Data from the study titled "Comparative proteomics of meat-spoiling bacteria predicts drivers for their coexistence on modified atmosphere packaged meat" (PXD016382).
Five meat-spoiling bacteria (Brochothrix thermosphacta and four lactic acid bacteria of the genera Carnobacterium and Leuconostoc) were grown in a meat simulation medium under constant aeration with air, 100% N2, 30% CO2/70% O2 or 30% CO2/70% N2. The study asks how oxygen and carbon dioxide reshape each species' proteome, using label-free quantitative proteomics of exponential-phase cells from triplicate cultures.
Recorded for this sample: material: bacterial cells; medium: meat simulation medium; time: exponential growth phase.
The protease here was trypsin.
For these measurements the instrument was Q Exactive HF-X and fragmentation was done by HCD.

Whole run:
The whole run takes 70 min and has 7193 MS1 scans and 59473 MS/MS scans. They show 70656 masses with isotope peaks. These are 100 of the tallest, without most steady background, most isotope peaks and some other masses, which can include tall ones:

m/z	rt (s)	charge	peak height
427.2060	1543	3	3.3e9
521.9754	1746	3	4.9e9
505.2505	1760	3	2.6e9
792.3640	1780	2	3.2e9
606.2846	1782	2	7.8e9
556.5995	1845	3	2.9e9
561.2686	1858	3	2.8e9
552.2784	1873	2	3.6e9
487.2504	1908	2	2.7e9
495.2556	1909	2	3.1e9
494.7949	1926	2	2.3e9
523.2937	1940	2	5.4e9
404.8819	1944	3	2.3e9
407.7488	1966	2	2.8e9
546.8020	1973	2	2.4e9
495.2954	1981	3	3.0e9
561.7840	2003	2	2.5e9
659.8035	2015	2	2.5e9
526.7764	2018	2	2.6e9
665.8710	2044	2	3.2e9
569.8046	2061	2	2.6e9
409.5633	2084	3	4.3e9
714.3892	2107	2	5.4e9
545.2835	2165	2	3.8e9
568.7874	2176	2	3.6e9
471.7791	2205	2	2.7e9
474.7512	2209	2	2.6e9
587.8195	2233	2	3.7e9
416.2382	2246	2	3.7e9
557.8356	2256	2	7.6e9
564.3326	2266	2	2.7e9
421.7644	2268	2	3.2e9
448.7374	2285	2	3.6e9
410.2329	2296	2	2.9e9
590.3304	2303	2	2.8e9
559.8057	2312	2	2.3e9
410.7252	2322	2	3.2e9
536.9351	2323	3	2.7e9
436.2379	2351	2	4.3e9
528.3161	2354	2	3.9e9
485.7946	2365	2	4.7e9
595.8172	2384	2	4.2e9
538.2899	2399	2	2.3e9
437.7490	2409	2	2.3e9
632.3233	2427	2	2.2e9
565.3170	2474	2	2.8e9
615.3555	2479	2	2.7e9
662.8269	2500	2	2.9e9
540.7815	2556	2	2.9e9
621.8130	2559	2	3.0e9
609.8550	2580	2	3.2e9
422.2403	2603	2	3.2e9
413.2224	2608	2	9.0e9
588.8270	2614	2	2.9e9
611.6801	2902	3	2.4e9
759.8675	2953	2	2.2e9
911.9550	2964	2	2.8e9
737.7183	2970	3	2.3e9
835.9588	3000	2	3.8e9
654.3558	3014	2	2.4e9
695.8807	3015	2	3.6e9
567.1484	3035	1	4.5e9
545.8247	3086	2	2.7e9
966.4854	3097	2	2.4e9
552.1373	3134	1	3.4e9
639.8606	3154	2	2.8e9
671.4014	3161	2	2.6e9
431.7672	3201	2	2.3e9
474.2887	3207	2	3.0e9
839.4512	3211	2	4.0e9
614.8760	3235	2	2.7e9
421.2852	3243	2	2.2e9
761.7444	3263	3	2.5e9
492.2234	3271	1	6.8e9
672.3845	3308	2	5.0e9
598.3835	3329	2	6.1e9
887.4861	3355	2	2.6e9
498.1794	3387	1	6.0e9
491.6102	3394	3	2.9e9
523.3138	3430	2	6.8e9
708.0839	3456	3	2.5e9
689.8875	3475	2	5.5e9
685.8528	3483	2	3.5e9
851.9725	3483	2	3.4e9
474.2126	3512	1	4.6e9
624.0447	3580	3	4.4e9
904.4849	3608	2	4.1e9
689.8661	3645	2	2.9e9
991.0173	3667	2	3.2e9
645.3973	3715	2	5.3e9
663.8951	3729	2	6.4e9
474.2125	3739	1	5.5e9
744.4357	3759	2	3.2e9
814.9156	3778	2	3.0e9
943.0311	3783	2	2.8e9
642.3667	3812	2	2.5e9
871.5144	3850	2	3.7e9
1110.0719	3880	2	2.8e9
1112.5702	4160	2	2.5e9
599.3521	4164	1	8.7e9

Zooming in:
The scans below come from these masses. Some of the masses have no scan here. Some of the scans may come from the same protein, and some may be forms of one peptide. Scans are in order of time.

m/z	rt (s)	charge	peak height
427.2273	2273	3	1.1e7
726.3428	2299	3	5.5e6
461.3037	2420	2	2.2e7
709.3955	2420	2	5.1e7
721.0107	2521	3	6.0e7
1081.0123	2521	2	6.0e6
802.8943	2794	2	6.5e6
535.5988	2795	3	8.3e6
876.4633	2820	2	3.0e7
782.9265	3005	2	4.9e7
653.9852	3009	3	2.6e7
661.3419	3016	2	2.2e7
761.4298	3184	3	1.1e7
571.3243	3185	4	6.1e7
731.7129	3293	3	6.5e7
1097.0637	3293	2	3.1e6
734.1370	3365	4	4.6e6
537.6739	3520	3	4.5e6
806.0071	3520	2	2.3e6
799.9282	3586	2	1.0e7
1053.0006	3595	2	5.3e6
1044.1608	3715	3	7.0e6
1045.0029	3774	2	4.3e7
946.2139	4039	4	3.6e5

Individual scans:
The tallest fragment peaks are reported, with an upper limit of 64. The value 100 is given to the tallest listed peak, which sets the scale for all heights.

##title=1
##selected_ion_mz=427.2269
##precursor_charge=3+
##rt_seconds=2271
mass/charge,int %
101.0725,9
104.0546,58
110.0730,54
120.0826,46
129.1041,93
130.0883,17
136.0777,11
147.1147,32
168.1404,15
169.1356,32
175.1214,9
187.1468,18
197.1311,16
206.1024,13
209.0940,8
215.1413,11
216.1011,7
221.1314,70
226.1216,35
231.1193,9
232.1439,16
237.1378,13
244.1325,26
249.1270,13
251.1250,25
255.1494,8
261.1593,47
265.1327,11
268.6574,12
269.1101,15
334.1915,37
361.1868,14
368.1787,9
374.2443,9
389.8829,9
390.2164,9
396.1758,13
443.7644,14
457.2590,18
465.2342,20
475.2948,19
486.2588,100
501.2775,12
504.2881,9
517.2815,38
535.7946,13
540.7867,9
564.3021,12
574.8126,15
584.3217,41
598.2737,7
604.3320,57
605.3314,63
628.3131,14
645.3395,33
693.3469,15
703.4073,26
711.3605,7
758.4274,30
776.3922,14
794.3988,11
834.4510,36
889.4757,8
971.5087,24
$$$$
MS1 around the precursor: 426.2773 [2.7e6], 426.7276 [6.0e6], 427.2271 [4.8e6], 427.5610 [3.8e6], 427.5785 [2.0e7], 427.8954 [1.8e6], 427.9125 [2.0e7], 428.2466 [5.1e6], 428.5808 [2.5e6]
Assignment: MFDKLQGVEGR
Confidence: 0.99
Assigned peaks: y1 175.1214, y2 232.1439, y3 361.1868, y5 517.2815, y6 645.3395, y7 758.4274, y8²⁺ 443.7644, y9²⁺ 501.2775, y10²⁺ 574.8126, y6-NH3 628.3131, a2 251.1250, int. FDKL 504.2881, imm(Q) 101.0725, imm(M) 104.0546, imm(F) 120.0826
Likely interfering peptide: IPVHMVETINK [z=3] - y1 147.1147, y2 261.1593, y3 374.2443, y4 475.2948, y6 703.4073, y7 834.4510, y8 971.5087

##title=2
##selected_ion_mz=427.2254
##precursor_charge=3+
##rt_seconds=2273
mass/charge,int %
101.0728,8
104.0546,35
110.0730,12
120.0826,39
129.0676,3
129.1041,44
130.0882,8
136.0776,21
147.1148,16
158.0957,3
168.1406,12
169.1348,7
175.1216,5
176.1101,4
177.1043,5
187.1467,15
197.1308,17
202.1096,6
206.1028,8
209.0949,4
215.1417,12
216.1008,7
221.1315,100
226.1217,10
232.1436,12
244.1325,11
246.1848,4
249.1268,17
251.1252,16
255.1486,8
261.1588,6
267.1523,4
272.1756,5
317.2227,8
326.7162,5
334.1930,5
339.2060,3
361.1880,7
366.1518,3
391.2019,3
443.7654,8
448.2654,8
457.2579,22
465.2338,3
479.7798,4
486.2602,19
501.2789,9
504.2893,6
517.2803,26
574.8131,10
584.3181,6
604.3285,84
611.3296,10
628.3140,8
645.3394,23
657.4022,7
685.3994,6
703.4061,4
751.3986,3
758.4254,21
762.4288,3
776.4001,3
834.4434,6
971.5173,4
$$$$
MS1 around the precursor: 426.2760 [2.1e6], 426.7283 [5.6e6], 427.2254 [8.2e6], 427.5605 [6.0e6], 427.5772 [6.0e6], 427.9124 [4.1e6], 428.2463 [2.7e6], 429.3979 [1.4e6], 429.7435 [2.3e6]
The same precursor as scan 1 and at about the same time. Recurring here: that scan's y2, y3, y5, y6, y7, y8²⁺, y9²⁺ and y10²⁺.
Assignment: MFDKLQGVEGR
Confidence: 0.99
Assigned peaks: y1 175.1216, y2 232.1436, y3 361.1880, y5 517.2803, y6 645.3394, y7 758.4254, y8²⁺ 443.7654, y9²⁺ 501.2789, y10²⁺ 574.8131, y1-NH3 158.0957, y6-NH3 628.3140, a2 251.1252, a3 366.1518, int. FDK 391.2019, int. FDKL 504.2893, imm(Q) 101.0728, imm(M) 104.0546, imm(F) 120.0826

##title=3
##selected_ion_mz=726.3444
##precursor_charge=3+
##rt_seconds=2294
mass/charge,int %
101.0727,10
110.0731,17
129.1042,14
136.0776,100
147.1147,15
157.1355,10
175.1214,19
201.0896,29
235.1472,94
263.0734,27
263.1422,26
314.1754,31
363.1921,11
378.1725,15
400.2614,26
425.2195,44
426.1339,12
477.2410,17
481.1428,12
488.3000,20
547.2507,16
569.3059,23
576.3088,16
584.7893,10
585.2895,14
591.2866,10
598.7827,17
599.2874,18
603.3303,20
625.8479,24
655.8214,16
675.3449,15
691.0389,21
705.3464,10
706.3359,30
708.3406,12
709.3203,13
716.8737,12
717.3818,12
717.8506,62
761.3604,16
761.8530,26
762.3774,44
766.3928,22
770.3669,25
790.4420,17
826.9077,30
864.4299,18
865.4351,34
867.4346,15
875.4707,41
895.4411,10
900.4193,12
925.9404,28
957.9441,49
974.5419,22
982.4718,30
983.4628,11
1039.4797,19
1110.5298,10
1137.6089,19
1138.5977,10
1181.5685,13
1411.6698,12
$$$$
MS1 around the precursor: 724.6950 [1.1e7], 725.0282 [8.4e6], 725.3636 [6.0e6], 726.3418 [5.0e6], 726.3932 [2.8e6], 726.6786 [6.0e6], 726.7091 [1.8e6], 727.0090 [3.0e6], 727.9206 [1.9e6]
Assignment: VYDM(ox)LQTEAQSEYDANRK
Confidence: 0.99
Assigned peaks: y1 147.1147, y4 488.3000, y5 603.3303, y6 766.3928, y7 895.4411, y8 982.4718, y9 1110.5298, y10 1181.5685, y10²⁺ 591.2866, y12 1411.6698, y12²⁺ 706.3359, y13²⁺ 770.3669, y14²⁺ 826.9077, y15²⁺ 900.4193, y16²⁺ 957.9441, y17²⁺ 1039.4797, b2 263.1422, b3 378.1725, y1-H2O 129.1042, y9-NH3²⁺ 547.2507, y13-H2O²⁺ 761.3604, y13-NH3²⁺ 761.8530, y16-CH4SO²⁺ 925.9404, a2 235.1472, int. DM(ox) 263.0734, imm(Q) 101.0727, imm(Y) 136.0776
Likely interfering peptide: AEIYVLSKEEGGR [z=2] - y1 175.1214, b2 201.0896, b3 314.1754, b4 477.2410, b5 576.3088, y8 875.4707, y9 974.5419, y10 1137.6089

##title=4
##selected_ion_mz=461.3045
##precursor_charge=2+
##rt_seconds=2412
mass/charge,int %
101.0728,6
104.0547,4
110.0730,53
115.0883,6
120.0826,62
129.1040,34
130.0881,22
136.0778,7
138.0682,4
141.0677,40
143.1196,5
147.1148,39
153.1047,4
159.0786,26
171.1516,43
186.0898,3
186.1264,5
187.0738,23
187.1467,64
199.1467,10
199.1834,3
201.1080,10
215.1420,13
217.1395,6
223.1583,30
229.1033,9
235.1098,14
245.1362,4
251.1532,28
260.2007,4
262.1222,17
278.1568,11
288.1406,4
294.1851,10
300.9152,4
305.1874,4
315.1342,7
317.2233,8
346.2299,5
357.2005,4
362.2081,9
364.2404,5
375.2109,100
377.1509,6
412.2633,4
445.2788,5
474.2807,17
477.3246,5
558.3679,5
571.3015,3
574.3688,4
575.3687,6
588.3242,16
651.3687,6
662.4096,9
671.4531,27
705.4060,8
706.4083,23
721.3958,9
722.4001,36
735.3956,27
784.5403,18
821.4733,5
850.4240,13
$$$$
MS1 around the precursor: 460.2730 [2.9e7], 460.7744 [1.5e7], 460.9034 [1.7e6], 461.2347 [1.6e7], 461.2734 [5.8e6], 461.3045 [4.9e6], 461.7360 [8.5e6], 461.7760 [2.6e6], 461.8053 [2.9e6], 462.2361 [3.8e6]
Assignment: HLLIQGLK
Confidence: 0.99
Assigned peaks: y1 147.1148, y2 260.2007, y3 317.2233, y4 445.2788, y5 558.3679, y6 671.4531, y7 784.5403, b2 251.1532, b3 364.2404, b4 477.3246, b6 662.4096, y1-H2O 129.1040, y1-NH3 130.0881, b3-H2O 346.2299, a2 223.1583, int. LIQG 412.2633, imm(Q) 101.0728, imm(H) 110.0730
Likely interfering peptide: ADFNVPMK [z=2] - b2 187.0738, y2 278.1568, y3 375.2109, y4 474.2807, y5 588.3242, y6 735.3956, y7 850.4240

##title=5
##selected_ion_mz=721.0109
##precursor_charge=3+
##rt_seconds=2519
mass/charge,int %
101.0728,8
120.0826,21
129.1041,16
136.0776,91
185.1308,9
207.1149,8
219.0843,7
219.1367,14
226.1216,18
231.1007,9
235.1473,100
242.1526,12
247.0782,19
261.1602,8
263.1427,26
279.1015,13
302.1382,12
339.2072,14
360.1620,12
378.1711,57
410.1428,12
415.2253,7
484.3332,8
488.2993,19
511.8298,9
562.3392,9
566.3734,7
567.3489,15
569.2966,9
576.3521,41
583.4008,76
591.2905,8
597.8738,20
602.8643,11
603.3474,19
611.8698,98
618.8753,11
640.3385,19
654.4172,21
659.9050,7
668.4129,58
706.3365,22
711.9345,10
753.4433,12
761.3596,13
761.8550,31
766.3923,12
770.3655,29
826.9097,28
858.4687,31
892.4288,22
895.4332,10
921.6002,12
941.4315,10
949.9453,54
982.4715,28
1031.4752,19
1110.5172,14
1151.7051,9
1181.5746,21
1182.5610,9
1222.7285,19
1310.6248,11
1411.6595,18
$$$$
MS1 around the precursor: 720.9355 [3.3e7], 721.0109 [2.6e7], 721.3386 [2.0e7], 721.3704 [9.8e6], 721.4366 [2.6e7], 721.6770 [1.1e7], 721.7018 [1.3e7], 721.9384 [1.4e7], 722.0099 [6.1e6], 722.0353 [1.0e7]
Against scan 3, the neutral mass is about 16.00 Da lighter. Shared peaks include scan 3's y7, y8, y10, y10²⁺, y12, y12²⁺, y13²⁺ and y14²⁺. Moved by the same mass, divided by the ion's charge: that scan's y15²⁺ to 892.4288, y16²⁺ to 949.9453, y17²⁺ to 1031.4752.
Assignment: VYDMLQTEAQSEYDANRK
Confidence: 0.99
Assigned peaks: y4 488.2993, y6 766.3923, y7 895.4332, y8 982.4715, y10 1181.5746, y10²⁺ 591.2905, y11 1310.6248, y12 1411.6595, y12²⁺ 706.3365, y13²⁺ 770.3655, y14²⁺ 826.9097, y15²⁺ 892.4288, y16²⁺ 949.9453, y17²⁺ 1031.4752, b2 263.1427, b3 378.1711, y1-H2O 129.1041, y13-H2O²⁺ 761.3596, y13-NH3²⁺ 761.8550, y16-NH3²⁺ 941.4315, b3-H2O 360.1620, a2 235.1473, int. DM-CO 219.0843, int. TE 231.1007, int. LQ 242.1526, int. DM 247.0782, int. YD 279.1015, int. TEA 302.1382, int. YDM 410.1428, imm(Q) 101.0728, imm(Y) 136.0776

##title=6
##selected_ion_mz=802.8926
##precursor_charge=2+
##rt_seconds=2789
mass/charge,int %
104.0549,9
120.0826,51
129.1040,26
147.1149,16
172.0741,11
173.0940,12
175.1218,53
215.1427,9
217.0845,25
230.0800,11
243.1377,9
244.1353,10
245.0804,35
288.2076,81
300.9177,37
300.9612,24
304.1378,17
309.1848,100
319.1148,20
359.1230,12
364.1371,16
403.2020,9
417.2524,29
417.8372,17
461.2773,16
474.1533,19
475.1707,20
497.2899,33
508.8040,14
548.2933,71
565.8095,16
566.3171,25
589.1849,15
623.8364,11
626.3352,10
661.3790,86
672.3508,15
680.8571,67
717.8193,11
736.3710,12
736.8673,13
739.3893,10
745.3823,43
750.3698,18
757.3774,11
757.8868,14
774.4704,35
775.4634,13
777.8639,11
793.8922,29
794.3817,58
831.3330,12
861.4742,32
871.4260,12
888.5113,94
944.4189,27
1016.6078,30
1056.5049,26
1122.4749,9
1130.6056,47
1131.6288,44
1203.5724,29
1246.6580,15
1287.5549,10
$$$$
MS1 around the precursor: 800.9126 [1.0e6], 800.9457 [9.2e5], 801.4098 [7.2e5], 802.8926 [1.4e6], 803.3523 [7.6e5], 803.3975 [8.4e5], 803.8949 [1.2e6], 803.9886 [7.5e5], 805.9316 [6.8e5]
Assignment: DENDDKNIIMEIR
Confidence: 0.99
Assigned peaks: y1 175.1218, y2 288.2076, y3 417.2524, y4 548.2933, y5 661.3790, y6 774.4704, y7 888.5113, y8 1016.6078, y8²⁺ 508.8040, y9 1131.6288, y9²⁺ 566.3171, y10 1246.6580, y10²⁺ 623.8364, y11²⁺ 680.8571, y12²⁺ 745.3823, b2 245.0804, b3 359.1230, b4 474.1533, b5 589.1849, b7 831.3330, b8 944.4189, y11-NH3²⁺ 672.3508, y12-H2O²⁺ 736.3710, y12-NH3²⁺ 736.8673, a2 217.0845, precursor-H2O²⁺ 793.8922, precursor-NH3²⁺ 794.3817, int. EI-CO 215.1427, int. ND 230.0800, int. EI 243.1377, imm(M) 104.0549
Likely interfering peptide: TAMVFGQMNEPPGAR [z=2] - b2 173.0940, b3 304.1378, y5 497.2899, y6 626.3352, y8 871.4260, y10 1056.5049, y11 1203.5724

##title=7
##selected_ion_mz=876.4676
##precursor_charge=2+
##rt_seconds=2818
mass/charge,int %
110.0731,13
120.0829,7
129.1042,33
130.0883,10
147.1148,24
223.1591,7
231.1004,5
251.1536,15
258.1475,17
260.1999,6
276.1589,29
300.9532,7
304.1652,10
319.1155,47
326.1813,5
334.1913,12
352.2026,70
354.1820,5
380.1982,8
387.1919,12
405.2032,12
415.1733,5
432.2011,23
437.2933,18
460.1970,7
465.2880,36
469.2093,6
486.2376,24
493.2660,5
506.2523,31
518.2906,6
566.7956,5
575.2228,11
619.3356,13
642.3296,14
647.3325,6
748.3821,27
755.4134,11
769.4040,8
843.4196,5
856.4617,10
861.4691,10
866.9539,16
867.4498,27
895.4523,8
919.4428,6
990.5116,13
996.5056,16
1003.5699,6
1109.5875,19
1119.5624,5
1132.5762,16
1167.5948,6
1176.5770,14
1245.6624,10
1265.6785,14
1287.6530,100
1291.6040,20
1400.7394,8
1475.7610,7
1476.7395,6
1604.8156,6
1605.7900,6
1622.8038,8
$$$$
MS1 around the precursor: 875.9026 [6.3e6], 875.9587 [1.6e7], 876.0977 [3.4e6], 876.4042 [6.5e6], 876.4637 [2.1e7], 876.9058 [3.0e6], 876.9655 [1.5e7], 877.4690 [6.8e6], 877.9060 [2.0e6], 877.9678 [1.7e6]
Assignment: KGANDGVLTFEITEEK at M+1
Confidence: 0.90
Assigned peaks: y1 147.1148, y2 276.1589, y3 405.2032, y4 506.2523, y5 619.3356, y6 748.3821, y7 895.4523, y8 996.5056, y9 1109.5875, y11 1265.6785, y15 1622.8038, b5 486.2376, b7 642.3296, b8 755.4134, b9 856.4617, b11 1132.5762, b11²⁺ 566.7956, b12 1245.6624, b14 1475.7610, y1-H2O 129.1042, y1-NH3 130.0883, y2-H2O 258.1475, y3-H2O 387.1919, y13-H2O 1476.7395, y15-NH3 1605.7900, b4-NH3 354.1820, b5-NH3 469.2093, b10-H2O²⁺ 493.2660, precursor-H2O²⁺ 866.9539, precursor-NH3²⁺ 867.4498, int. TE 231.1004, imm(F) 120.0829

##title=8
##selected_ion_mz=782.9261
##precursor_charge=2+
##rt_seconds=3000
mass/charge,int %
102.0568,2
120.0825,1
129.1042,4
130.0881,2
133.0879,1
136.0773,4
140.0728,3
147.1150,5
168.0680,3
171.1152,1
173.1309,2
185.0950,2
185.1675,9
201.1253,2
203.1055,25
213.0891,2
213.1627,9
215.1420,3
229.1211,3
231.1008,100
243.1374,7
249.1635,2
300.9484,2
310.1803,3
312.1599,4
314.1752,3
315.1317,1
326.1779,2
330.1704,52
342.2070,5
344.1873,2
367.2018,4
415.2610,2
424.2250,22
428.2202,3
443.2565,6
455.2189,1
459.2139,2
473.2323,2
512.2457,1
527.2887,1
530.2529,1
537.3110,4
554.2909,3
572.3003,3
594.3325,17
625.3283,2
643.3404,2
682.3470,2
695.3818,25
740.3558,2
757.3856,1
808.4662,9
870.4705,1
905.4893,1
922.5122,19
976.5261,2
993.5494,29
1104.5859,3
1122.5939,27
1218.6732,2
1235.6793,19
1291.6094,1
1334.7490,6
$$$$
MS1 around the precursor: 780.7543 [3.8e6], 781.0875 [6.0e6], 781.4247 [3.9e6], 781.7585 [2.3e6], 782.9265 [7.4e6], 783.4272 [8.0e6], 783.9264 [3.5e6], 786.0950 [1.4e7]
Assignment: TEVLEANITGIGGYK
Confidence: 0.99
Assigned peaks: y1 147.1150, y2 310.1803, y3 367.2018, y4 424.2250, y5 537.3110, y6 594.3325, y7 695.3818, y8 808.4662, y9 922.5122, y10 993.5494, y11 1122.5939, y12 1235.6793, y13 1334.7490, b2 231.1008, b3 330.1704, b4 443.2565, b5 572.3003, b6 643.3404, b7 757.3856, b8 870.4705, y1-H2O 129.1042, y1-NH3 130.0881, y9-NH3 905.4893, y10-NH3 976.5261, y11-H2O 1104.5859, b2-H2O 213.0891, b3-H2O 312.1599, b5-H2O 554.2909, b6-H2O 625.3283, b7-NH3 740.3558, a2 203.1055, a4 415.2610, int. GI 171.1152, int. VL-CO 185.1675, int. EV-CO 201.1253, int. VL 213.1627, int. IT 215.1420, int. EV 229.1211, int. LE 243.1374, int. LEA 314.1752, int. EAN 315.1317, int. EVL 342.2070, int. LEAN 428.2202, imm(E) 102.0568, imm(Y) 136.0773

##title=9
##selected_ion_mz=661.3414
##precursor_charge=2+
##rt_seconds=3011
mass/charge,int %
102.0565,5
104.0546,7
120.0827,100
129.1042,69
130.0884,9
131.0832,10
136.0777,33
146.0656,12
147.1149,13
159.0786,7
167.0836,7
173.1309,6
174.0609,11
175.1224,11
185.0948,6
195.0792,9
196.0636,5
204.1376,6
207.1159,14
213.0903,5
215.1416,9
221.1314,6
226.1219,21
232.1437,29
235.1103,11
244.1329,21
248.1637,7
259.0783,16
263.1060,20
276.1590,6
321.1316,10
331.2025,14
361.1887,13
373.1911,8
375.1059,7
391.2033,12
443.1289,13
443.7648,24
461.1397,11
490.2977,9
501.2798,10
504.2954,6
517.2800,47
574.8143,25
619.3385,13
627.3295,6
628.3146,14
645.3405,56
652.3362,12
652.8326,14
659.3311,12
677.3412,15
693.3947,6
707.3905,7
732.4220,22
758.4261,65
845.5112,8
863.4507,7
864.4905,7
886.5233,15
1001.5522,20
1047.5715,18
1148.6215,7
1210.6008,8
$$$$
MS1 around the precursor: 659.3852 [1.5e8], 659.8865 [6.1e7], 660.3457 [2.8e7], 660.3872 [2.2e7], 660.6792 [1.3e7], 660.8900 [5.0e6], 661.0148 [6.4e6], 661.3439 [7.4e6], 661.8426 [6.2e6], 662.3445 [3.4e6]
Compared with scan 1, this peptide measures about 42.01 Da heavier. Recurring here: that scan's y2, y3, y5, y6, y7, y8²⁺, y9²⁺ and y10²⁺.
Assignment: (ac)-MFDKLQGVEGR
Confidence: 0.99
Assigned peaks: y1 175.1224, y2 232.1437, y3 361.1887, y5 517.2800, y6 645.3405, y7 758.4261, y8 886.5233, y8²⁺ 443.7648, y9 1001.5522, y9²⁺ 501.2798, y10 1148.6215, y10²⁺ 574.8143, b1 174.0609, b2 321.1316, b5 677.3412, y6-H2O 627.3295, y6-NH3 628.3146, b5-H2O 659.3311, a1 146.0656, precursor-H2O²⁺ 652.3362, precursor-NH3²⁺ 652.8326, int. FD-CO 235.1103, int. DK 244.1329, int. FD 263.1060, int. FDK 391.2033, imm(E) 102.0565, imm(M) 104.0546, imm(F) 120.0827

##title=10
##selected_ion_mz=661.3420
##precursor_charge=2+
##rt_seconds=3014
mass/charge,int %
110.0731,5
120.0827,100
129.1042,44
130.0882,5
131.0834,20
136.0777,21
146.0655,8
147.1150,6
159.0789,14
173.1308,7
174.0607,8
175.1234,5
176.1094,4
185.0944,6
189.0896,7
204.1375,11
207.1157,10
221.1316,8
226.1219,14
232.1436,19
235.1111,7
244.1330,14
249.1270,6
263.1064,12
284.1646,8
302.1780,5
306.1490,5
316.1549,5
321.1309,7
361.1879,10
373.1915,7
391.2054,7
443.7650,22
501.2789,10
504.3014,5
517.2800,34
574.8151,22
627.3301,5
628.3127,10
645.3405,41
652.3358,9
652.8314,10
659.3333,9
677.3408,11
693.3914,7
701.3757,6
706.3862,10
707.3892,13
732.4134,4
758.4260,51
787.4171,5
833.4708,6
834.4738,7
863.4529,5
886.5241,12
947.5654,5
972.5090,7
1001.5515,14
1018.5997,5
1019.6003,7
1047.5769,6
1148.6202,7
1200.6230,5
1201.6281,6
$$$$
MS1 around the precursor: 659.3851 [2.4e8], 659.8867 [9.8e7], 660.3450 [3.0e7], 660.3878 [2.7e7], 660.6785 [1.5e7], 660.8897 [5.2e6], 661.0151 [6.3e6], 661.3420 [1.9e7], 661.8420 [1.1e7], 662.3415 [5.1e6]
The same precursor as scan 9 and at about the same time. The peaks in common include scan 9's y6, y7, y8, y8²⁺, y9, y9²⁺, y10 and y10²⁺.
Assignment: (ac)-MFDKLQGVEGR
Confidence: 0.99
Assigned peaks: y1 175.1234, y2 232.1436, y3 361.1879, y5 517.2800, y6 645.3405, y7 758.4260, y8 886.5241, y8²⁺ 443.7650, y9 1001.5515, y9²⁺ 501.2789, y10 1148.6202, y10²⁺ 574.8151, b1 174.0607, b2 321.1309, b5 677.3408, y6-H2O 627.3301, y6-NH3 628.3127, b5-H2O 659.3333, a1 146.0655, precursor-H2O²⁺ 652.3358, precursor-NH3²⁺ 652.8314, int. FD-CO 235.1111, int. DK 244.1330, int. FD 263.1064, int. FDK 391.2054, imm(F) 120.0827

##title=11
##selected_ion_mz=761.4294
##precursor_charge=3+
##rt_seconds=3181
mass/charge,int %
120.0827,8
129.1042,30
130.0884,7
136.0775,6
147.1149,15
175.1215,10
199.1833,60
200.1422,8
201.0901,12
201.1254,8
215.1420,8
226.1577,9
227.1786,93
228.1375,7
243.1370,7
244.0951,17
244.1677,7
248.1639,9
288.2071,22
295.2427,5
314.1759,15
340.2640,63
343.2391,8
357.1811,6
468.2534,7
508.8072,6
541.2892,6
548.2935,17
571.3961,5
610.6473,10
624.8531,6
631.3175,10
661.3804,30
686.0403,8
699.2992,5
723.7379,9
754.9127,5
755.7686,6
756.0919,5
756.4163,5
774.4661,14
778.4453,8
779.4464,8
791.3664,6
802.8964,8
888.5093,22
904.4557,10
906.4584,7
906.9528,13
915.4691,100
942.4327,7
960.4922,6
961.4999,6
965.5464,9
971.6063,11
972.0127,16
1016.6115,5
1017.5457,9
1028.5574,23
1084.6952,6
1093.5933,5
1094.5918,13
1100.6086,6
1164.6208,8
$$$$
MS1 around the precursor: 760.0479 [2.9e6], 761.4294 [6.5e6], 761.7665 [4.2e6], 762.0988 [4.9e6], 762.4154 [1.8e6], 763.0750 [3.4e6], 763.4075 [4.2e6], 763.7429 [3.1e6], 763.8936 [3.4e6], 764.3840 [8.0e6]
Relative to scan 6, this peptide measures about 677.50 Da heavier. Recurring here: scan 6's y1, y2, y4, y5, y6, y7, y8 and y8²⁺.
Assignment: ILLLPKDENDDKNIIMEIR
Confidence: 0.99
Assigned peaks: y1 175.1215, y2 288.2071, y4 548.2935, y5 661.3804, y6 774.4661, y7 888.5093, y8 1016.6115, y8²⁺ 508.8072, y13²⁺ 802.8964, y15²⁺ 915.4691, y16²⁺ 972.0127, y17²⁺ 1028.5574, y17³⁺ 686.0403, y18³⁺ 723.7379, b2 227.1786, b3 340.2640, b13²⁺ 754.9127, y15-H2O²⁺ 906.4584, y15-NH3²⁺ 906.9528, a2 199.1833, int. NI-CO 200.1422, int. EI-CO 215.1420, int. PK 226.1577, int. NI 228.1375, int. EI 243.1370, int. EN 244.0951

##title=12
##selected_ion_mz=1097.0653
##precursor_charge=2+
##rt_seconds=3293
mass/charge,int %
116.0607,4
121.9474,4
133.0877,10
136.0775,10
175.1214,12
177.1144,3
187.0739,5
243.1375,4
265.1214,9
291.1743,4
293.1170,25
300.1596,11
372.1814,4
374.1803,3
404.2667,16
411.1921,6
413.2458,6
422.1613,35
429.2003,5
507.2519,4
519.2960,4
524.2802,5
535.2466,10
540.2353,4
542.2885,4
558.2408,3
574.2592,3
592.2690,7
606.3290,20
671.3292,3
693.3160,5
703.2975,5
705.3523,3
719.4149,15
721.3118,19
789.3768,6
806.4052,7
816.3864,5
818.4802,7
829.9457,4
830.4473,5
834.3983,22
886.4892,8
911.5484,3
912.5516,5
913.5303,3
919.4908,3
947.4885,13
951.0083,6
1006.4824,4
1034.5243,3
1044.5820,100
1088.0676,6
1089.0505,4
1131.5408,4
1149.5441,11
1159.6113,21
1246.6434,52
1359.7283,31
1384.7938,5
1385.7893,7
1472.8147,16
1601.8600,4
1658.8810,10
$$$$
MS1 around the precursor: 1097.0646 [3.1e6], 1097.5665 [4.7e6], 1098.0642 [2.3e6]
Assignment: YEELGELLSDPEVISDTKR
Confidence: 0.99
Assigned peaks: y1 175.1214, y3 404.2667, y4 519.2960, y5 606.3290, y6 719.4149, y7 818.4802, y9 1044.5820, y10 1159.6113, y11 1246.6434, y12 1359.7283, y13 1472.8147, y14 1601.8600, y15 1658.8810, y15²⁺ 829.9457, y16²⁺ 886.4892, y17²⁺ 951.0083, b2 293.1170, b3 422.1613, b4 535.2466, b5 592.2690, b6 721.3118, b7 834.3983, b8 947.4885, b9 1034.5243, b10 1149.5441, b5-H2O 574.2592, b6-H2O 703.2975, b7-H2O 816.3864, b10-H2O 1131.5408, a2 265.1214, a4 507.2519, a6 693.3160, a7 806.4052, a8 919.4908, precursor-H2O²⁺ 1088.0676, int. GE 187.0739, int. EL 243.1375, int. ELG 300.1596, int. EEL 372.1814, int. LGEL 413.2458, int. EELG 429.2003, imm(Y) 136.0775, y15²⁺+i 830.4473

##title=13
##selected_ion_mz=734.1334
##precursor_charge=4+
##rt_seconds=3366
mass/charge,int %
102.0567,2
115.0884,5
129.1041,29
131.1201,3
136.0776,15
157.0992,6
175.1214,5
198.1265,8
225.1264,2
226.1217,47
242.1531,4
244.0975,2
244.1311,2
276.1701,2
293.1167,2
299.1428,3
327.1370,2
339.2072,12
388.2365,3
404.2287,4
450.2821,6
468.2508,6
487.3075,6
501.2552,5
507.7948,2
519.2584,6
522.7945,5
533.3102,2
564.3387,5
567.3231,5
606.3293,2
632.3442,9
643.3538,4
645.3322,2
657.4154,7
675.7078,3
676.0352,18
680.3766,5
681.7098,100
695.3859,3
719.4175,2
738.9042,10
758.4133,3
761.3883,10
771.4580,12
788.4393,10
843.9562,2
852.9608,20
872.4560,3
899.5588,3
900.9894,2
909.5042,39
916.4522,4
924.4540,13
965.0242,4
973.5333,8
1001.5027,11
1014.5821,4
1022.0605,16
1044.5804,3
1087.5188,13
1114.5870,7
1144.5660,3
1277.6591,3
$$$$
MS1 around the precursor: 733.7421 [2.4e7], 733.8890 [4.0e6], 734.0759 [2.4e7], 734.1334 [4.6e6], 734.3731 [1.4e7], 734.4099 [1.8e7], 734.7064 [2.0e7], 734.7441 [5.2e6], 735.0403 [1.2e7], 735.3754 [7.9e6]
Assignment: LQGVEGRYEELGELLSDPEVISDTKR at M+1
Confidence: 0.40
Competing matches: something else, 0.60
Assigned peaks: y1 175.1214, y5 606.3293, y6 719.4175, y9 1044.5804, y9²⁺ 522.7945, b2 242.1531, b15²⁺ 843.9562, b2-NH3 225.1264, imm(E) 102.0567, imm(Y) 136.0776

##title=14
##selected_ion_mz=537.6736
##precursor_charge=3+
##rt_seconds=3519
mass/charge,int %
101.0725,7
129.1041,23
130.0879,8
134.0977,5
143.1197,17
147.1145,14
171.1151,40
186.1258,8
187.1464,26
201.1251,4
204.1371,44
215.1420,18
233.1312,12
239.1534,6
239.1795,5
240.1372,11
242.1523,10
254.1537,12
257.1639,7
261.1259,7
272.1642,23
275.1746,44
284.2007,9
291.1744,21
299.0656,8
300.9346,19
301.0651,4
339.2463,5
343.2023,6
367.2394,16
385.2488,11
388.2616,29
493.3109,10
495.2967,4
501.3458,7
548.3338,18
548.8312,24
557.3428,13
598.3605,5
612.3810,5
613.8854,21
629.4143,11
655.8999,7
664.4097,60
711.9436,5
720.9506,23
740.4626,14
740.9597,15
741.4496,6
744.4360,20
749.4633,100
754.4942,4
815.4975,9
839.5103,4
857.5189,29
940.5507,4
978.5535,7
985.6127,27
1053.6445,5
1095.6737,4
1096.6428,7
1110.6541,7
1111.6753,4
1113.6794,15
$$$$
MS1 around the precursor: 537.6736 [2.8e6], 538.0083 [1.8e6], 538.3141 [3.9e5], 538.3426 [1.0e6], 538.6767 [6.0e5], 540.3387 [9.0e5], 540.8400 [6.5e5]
Assignment: IGLTIQKLDQILAGK
Confidence: 0.99
Assigned peaks: y1 147.1145, y2 204.1371, y3 275.1746, y4 388.2616, y5 501.3458, y6 629.4143, y7 744.4360, y8 857.5189, y9 985.6127, y9²⁺ 493.3109, y10 1113.6794, y10²⁺ 557.3428, y11²⁺ 613.8854, y12²⁺ 664.4097, y13²⁺ 720.9506, y14²⁺ 749.4633, b2 171.1151, b3 284.2007, b4 385.2488, b7 754.4942, b10 1110.6541, b11²⁺ 612.3810, y1-H2O 129.1041, y1-NH3 130.0879, y2-H2O 186.1258, y3-H2O 257.1639, y8-H2O 839.5103, y10-H2O 1095.6737, y10-NH3 1096.6428, y10-H2O²⁺ 548.3338, y10-NH3²⁺ 548.8312, y12-NH3²⁺ 655.8999, y13-H2O²⁺ 711.9436, y14-H2O²⁺ 740.4626, b4-H2O 367.2394, a2 143.1197, int. LT-CO 187.1464, int. LT 215.1420, int. IQ 242.1523, int. GLT-H2O 254.1537, int. GLT 272.1642, int. TIQ 343.2023, imm(Q) 101.0725, y14-H2O²⁺+i 740.9597

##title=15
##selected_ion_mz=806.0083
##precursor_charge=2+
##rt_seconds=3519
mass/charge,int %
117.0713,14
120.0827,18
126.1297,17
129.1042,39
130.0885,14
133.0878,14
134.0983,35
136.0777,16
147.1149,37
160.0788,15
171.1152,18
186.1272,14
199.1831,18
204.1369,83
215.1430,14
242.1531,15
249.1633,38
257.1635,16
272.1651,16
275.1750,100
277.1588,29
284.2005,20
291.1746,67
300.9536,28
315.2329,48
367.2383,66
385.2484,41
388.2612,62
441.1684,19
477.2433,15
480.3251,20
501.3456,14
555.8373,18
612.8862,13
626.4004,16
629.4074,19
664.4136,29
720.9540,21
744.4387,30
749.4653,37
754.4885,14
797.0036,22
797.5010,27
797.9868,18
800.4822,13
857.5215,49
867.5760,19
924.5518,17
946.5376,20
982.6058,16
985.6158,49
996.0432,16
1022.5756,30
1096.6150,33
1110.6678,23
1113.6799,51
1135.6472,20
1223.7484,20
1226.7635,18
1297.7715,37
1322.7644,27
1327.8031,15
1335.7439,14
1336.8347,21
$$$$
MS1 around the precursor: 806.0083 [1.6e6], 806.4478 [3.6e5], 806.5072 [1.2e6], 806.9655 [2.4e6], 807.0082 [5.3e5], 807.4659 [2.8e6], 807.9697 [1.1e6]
The same neutral mass as scan 14, in a different charge state and at about the same time. Recurring here: that scan's y6, y7, y8, y9, y10, y12²⁺, y13²⁺ and y14²⁺.
Assignment: IGLTIQKLDQILAGK
Confidence: 0.99
Assigned peaks: y1 147.1149, y2 204.1369, y3 275.1750, y4 388.2612, y5 501.3456, y6 629.4074, y7 744.4387, y8 857.5215, y9 985.6158, y10 1113.6799, y11 1226.7635, y12 1327.8031, y12²⁺ 664.4136, y13²⁺ 720.9540, y14²⁺ 749.4653, b2 171.1152, b3 284.2005, b4 385.2484, b6 626.4004, b7 754.4885, b8 867.5760, b9 982.6058, b10 1110.6678, b10²⁺ 555.8373, b11 1223.7484, b12 1336.8347, y1-H2O 129.1042, y1-NH3 130.0885, y2-H2O 186.1272, y3-H2O 257.1635, b4-H2O 367.2383, b5-H2O 480.3251, precursor-H2O²⁺ 797.0036, precursor-NH3²⁺ 797.5010, int. LT 215.1430, int. IQ 242.1531, int. GLT 272.1651

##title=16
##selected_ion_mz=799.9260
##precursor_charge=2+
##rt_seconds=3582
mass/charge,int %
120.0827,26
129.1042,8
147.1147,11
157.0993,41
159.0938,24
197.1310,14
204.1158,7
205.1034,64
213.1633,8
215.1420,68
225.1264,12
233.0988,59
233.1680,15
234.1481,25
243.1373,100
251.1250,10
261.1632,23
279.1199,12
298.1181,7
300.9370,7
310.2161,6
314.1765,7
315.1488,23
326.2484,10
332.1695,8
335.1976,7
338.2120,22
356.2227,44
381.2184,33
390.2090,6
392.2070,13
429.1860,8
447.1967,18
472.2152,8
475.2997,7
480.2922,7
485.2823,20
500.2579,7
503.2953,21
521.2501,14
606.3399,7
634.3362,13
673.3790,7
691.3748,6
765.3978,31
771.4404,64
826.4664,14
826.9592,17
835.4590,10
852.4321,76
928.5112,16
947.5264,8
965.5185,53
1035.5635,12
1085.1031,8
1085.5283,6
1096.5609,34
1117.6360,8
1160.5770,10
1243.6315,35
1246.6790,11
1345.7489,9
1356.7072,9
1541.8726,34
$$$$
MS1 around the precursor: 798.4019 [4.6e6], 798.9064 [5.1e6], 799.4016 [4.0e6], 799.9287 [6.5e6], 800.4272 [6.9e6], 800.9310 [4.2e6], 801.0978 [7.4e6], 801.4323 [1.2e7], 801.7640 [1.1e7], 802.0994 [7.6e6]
Assignment: EIIFMISGNNVFSK
Confidence: 0.99
Assigned peaks: y1 147.1147, y2 234.1481, y3 381.2184, y4 480.2922, y7 765.3978, y8 852.4321, y9 965.5185, y10 1096.5609, y11 1243.6315, y12 1356.7072, b2 243.1373, b3 356.2227, b4 503.2953, b5 634.3362, y1-H2O 129.1042, b2-H2O 225.1264, b3-H2O 338.2120, b4-H2O 485.2823, a2 215.1420, a4 475.2997, a5 606.3399, int. IF-CO 233.1680, int. FM-CO 251.1250, int. IF 261.1632, int. FM 279.1199, int. MIS 332.1695, int. IFM 392.2070, imm(F) 120.0827

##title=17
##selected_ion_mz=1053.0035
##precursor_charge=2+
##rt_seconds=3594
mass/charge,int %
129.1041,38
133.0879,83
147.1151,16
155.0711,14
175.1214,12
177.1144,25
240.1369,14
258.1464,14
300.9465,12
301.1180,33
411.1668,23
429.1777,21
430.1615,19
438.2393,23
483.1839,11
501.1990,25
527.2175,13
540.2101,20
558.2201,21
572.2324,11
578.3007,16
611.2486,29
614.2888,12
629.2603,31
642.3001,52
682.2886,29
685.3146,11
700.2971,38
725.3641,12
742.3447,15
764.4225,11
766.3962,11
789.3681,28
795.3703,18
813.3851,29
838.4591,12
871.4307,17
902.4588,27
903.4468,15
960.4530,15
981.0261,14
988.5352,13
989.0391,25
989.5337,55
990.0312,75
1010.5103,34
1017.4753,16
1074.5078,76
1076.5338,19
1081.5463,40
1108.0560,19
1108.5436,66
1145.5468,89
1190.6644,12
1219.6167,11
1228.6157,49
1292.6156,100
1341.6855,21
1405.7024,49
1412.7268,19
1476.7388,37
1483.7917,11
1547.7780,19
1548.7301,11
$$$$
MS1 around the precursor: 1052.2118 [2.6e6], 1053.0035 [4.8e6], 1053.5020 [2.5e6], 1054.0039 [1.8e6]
Assignment: GAAGGDEAALFAGDLFGM(ox)YQK
Confidence: 0.99
Assigned peaks: y1 147.1151, y3 438.2393, y5 642.3001, y6 789.3681, y7 902.4588, y8 1017.4753, y9 1074.5078, y10 1145.5468, y11 1292.6156, y12 1405.7024, y13 1476.7388, y14 1547.7780, b6 429.1777, b7 558.2201, b8 629.2603, b9 700.2971, b10 813.3851, b11 960.4530, y1-H2O 129.1041, y2-NH3 258.1464, y5-CH4SO 578.3007, y7-CH4SO 838.4591, y9-CH4SO 1010.5103, y10-CH4SO 1081.5463, y11-CH4SO 1228.6157, b6-H2O 411.1668, b7-H2O 540.2101, b8-H2O 611.2486, b9-H2O 682.2886, b10-H2O 795.3703, int. AGGD 301.1180

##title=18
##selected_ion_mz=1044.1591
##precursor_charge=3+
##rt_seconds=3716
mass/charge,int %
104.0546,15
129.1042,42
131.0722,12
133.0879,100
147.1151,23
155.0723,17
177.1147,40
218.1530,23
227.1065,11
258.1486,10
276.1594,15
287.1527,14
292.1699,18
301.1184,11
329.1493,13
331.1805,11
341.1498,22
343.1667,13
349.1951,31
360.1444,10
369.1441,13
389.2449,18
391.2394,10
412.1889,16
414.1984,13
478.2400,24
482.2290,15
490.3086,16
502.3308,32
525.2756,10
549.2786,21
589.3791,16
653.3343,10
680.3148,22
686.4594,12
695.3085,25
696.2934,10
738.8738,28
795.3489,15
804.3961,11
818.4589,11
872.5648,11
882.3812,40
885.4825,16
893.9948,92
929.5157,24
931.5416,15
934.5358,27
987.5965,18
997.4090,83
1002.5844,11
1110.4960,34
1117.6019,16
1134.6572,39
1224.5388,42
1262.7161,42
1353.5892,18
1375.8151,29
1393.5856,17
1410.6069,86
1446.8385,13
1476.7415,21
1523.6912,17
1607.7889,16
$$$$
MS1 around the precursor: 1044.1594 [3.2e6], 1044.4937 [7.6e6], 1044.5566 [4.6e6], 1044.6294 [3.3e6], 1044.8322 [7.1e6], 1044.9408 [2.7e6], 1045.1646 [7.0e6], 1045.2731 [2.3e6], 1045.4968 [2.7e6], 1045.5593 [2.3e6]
Assignment: YKVVVNDIADTEEMLGENLDSDMAEMAK
Confidence: 0.99
Assigned peaks: y1 147.1151, y2 218.1530, y3 349.1951, y4 478.2400, y5 549.2786, y6 680.3148, y7 795.3489, y8 882.3812, y9 997.4090, y10 1110.4960, y11 1224.5388, y12 1353.5892, y13 1410.6069, y14 1523.6912, b2 292.1699, b3 391.2394, b4 490.3086, b5 589.3791, b7 818.4589, b8 931.5416, b9 1002.5844, b10 1117.6019, b13 1476.7415, b13²⁺ 738.8738, b14 1607.7889, b14²⁺ 804.3961, y1-H2O 129.1042, y13-NH3 1393.5856, int. GEN 301.1184, int. VND 329.1493, int. NDI 343.1667, int. TEE 360.1444, imm(M) 104.0546
Likely interfering peptide: ETAPENALQFDSVAILIEK [z=2] - y2 276.1594, y3 389.2449, y4 502.3308, y10 1134.6572, y11 1262.7161, y13 1446.8385

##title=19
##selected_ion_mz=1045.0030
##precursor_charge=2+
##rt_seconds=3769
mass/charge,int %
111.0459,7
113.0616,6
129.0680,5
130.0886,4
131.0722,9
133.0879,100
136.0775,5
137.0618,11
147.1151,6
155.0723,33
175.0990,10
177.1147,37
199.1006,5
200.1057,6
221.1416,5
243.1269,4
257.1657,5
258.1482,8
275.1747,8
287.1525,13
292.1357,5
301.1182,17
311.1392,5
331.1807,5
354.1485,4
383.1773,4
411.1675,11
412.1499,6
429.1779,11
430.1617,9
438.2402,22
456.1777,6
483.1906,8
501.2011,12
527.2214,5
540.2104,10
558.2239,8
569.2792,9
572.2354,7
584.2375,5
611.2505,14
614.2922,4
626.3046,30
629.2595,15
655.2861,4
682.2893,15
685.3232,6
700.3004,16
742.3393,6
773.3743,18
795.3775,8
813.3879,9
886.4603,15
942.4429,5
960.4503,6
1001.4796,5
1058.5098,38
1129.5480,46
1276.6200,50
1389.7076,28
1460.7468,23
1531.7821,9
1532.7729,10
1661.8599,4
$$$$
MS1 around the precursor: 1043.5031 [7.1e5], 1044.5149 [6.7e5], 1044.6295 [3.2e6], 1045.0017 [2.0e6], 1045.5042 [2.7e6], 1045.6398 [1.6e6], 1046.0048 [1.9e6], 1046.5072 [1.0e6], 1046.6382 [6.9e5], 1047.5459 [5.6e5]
Against scan 17, the neutral mass is about 16.00 Da lighter. Shared peaks include that scan's b6, b7, b8, b9, b10, b11, y1 and y3. Shifted by that mass: that scan's y5 to 626.3046, y6 to 773.3743, y7 to 886.4603, y8 to 1001.4796, y9 to 1058.5098.
Assignment: GAAGGDEAALFAGDLFGMYQK
Confidence: 0.99
Assigned peaks: y1 147.1151, y2 275.1747, y3 438.2402, y4 569.2792, y5 626.3046, y6 773.3743, y7 886.4603, y8 1001.4796, y9 1058.5098, y10 1129.5480, y11 1276.6200, y12 1389.7076, y13 1460.7468, y14 1531.7821, b2 129.0680, b3 200.1057, b6 429.1779, b7 558.2239, b8 629.2595, b9 700.3004, b10 813.3879, b11 960.4503, y1-NH3 130.0886, y2-H2O 257.1657, y2-NH3 258.1482, b6-H2O 411.1675, b7-H2O 540.2104, b8-H2O 611.2505, b9-H2O 682.2893, b10-H2O 795.3775, b11-H2O 942.4429, int. AGGD 301.1182, imm(Y) 136.0775, y14+i 1532.7729

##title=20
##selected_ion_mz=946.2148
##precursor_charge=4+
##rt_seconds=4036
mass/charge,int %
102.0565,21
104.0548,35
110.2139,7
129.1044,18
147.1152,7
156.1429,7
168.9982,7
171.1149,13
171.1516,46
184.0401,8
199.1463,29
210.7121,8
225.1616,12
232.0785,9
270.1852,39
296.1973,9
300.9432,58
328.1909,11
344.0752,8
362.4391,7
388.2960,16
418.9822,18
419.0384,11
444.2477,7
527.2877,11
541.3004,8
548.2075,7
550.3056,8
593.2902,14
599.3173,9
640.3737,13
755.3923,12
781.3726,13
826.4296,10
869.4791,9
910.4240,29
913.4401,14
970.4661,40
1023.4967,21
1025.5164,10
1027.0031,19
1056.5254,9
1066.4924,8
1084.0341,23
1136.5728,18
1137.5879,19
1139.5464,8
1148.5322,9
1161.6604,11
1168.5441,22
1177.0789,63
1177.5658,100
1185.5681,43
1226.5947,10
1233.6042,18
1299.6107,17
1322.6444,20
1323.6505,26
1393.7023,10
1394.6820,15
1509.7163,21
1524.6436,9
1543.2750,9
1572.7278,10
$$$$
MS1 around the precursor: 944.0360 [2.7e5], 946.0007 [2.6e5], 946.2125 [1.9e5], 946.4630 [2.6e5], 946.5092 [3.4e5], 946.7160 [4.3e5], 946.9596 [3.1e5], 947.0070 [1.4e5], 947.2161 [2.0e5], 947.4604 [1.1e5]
Assignment: VVVNDIADTEEMLGENLDSDMAEMAKEELSDLKK
Confidence: 0.90
Assigned peaks: y1 147.1152, y3 388.2960, y17²⁺ 970.4661, y18²⁺ 1027.0031, y19²⁺ 1084.0341, y20²⁺ 1148.5322, y21²⁺ 1177.0789, y22²⁺ 1233.6042, b2 199.1463, b5 527.2877, b6 640.3737, b8 826.4296, b10 1056.5254, b11 1185.5681, y1-H2O 129.1044, y20-H2O²⁺ 1139.5464, b11-NH3 1168.5441, b12-NH3 1299.6107, a2 171.1516, int. SDLK 444.2477, imm(E) 102.0565, imm(M) 104.0548

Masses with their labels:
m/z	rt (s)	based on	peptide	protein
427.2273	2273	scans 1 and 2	MFDKLQGVEGR	prfA
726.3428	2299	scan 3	VYDM(ox)LQTEAQSEYDANRK	prfA
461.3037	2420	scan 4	HLLIQGLK	Glycosyltransferase 2-like domain-containing protein (A0A2R7ZX82)
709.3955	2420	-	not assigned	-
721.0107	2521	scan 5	VYDMLQTEAQSEYDANRK	prfA
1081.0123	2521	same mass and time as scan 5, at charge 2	VYDMLQTEAQSEYDANRK	prfA
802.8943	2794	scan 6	DENDDKNIIMEIR	prfA
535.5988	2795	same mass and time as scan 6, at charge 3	DENDDKNIIMEIR	prfA
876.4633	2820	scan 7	KGANDGVLTFEITEEK at M+1	tig
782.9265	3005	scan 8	TEVLEANITGIGGYK	prfA
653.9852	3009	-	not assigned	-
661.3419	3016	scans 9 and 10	(ac)-MFDKLQGVEGR	prfA
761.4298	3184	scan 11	ILLLPKDENDDKNIIMEIR	prfA
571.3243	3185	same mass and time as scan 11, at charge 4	ILLLPKDENDDKNIIMEIR	prfA
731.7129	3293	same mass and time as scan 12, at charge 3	YEELGELLSDPEVISDTKR	prfA
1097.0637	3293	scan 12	YEELGELLSDPEVISDTKR	prfA
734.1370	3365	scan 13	LQGVEGRYEELGELLSDPEVISDTKR at M+1 (only a guess)	prfA, if the peptide is right
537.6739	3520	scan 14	IGLTIQKLDQILAGK	prfA
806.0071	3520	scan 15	IGLTIQKLDQILAGK	prfA
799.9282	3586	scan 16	EIIFMISGNNVFSK	prfA
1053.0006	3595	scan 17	GAAGGDEAALFAGDLFGM(ox)YQK	prfA
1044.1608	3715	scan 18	YKVVVNDIADTEEMLGENLDSDMAEMAK	prfA
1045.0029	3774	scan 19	GAAGGDEAALFAGDLFGMYQK	prfA
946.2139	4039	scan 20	VVVNDIADTEEMLGENLDSDMAEMAKEELSDLKK	prfA

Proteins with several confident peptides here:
- Scans 1, 2, 3, 5, 6, 8, 9, 10, 11, 12, 14, 15, 16, 17, 18, 19 and 20: 11 peptides of Peptide chain release factor 1 (prfA, A0A2R7ZYJ0). These scans cover residues 1-30, 51-86, 97-136, 145-173, 276-293 and 320-334 of its 358 residues. Scan 13 may belong here too.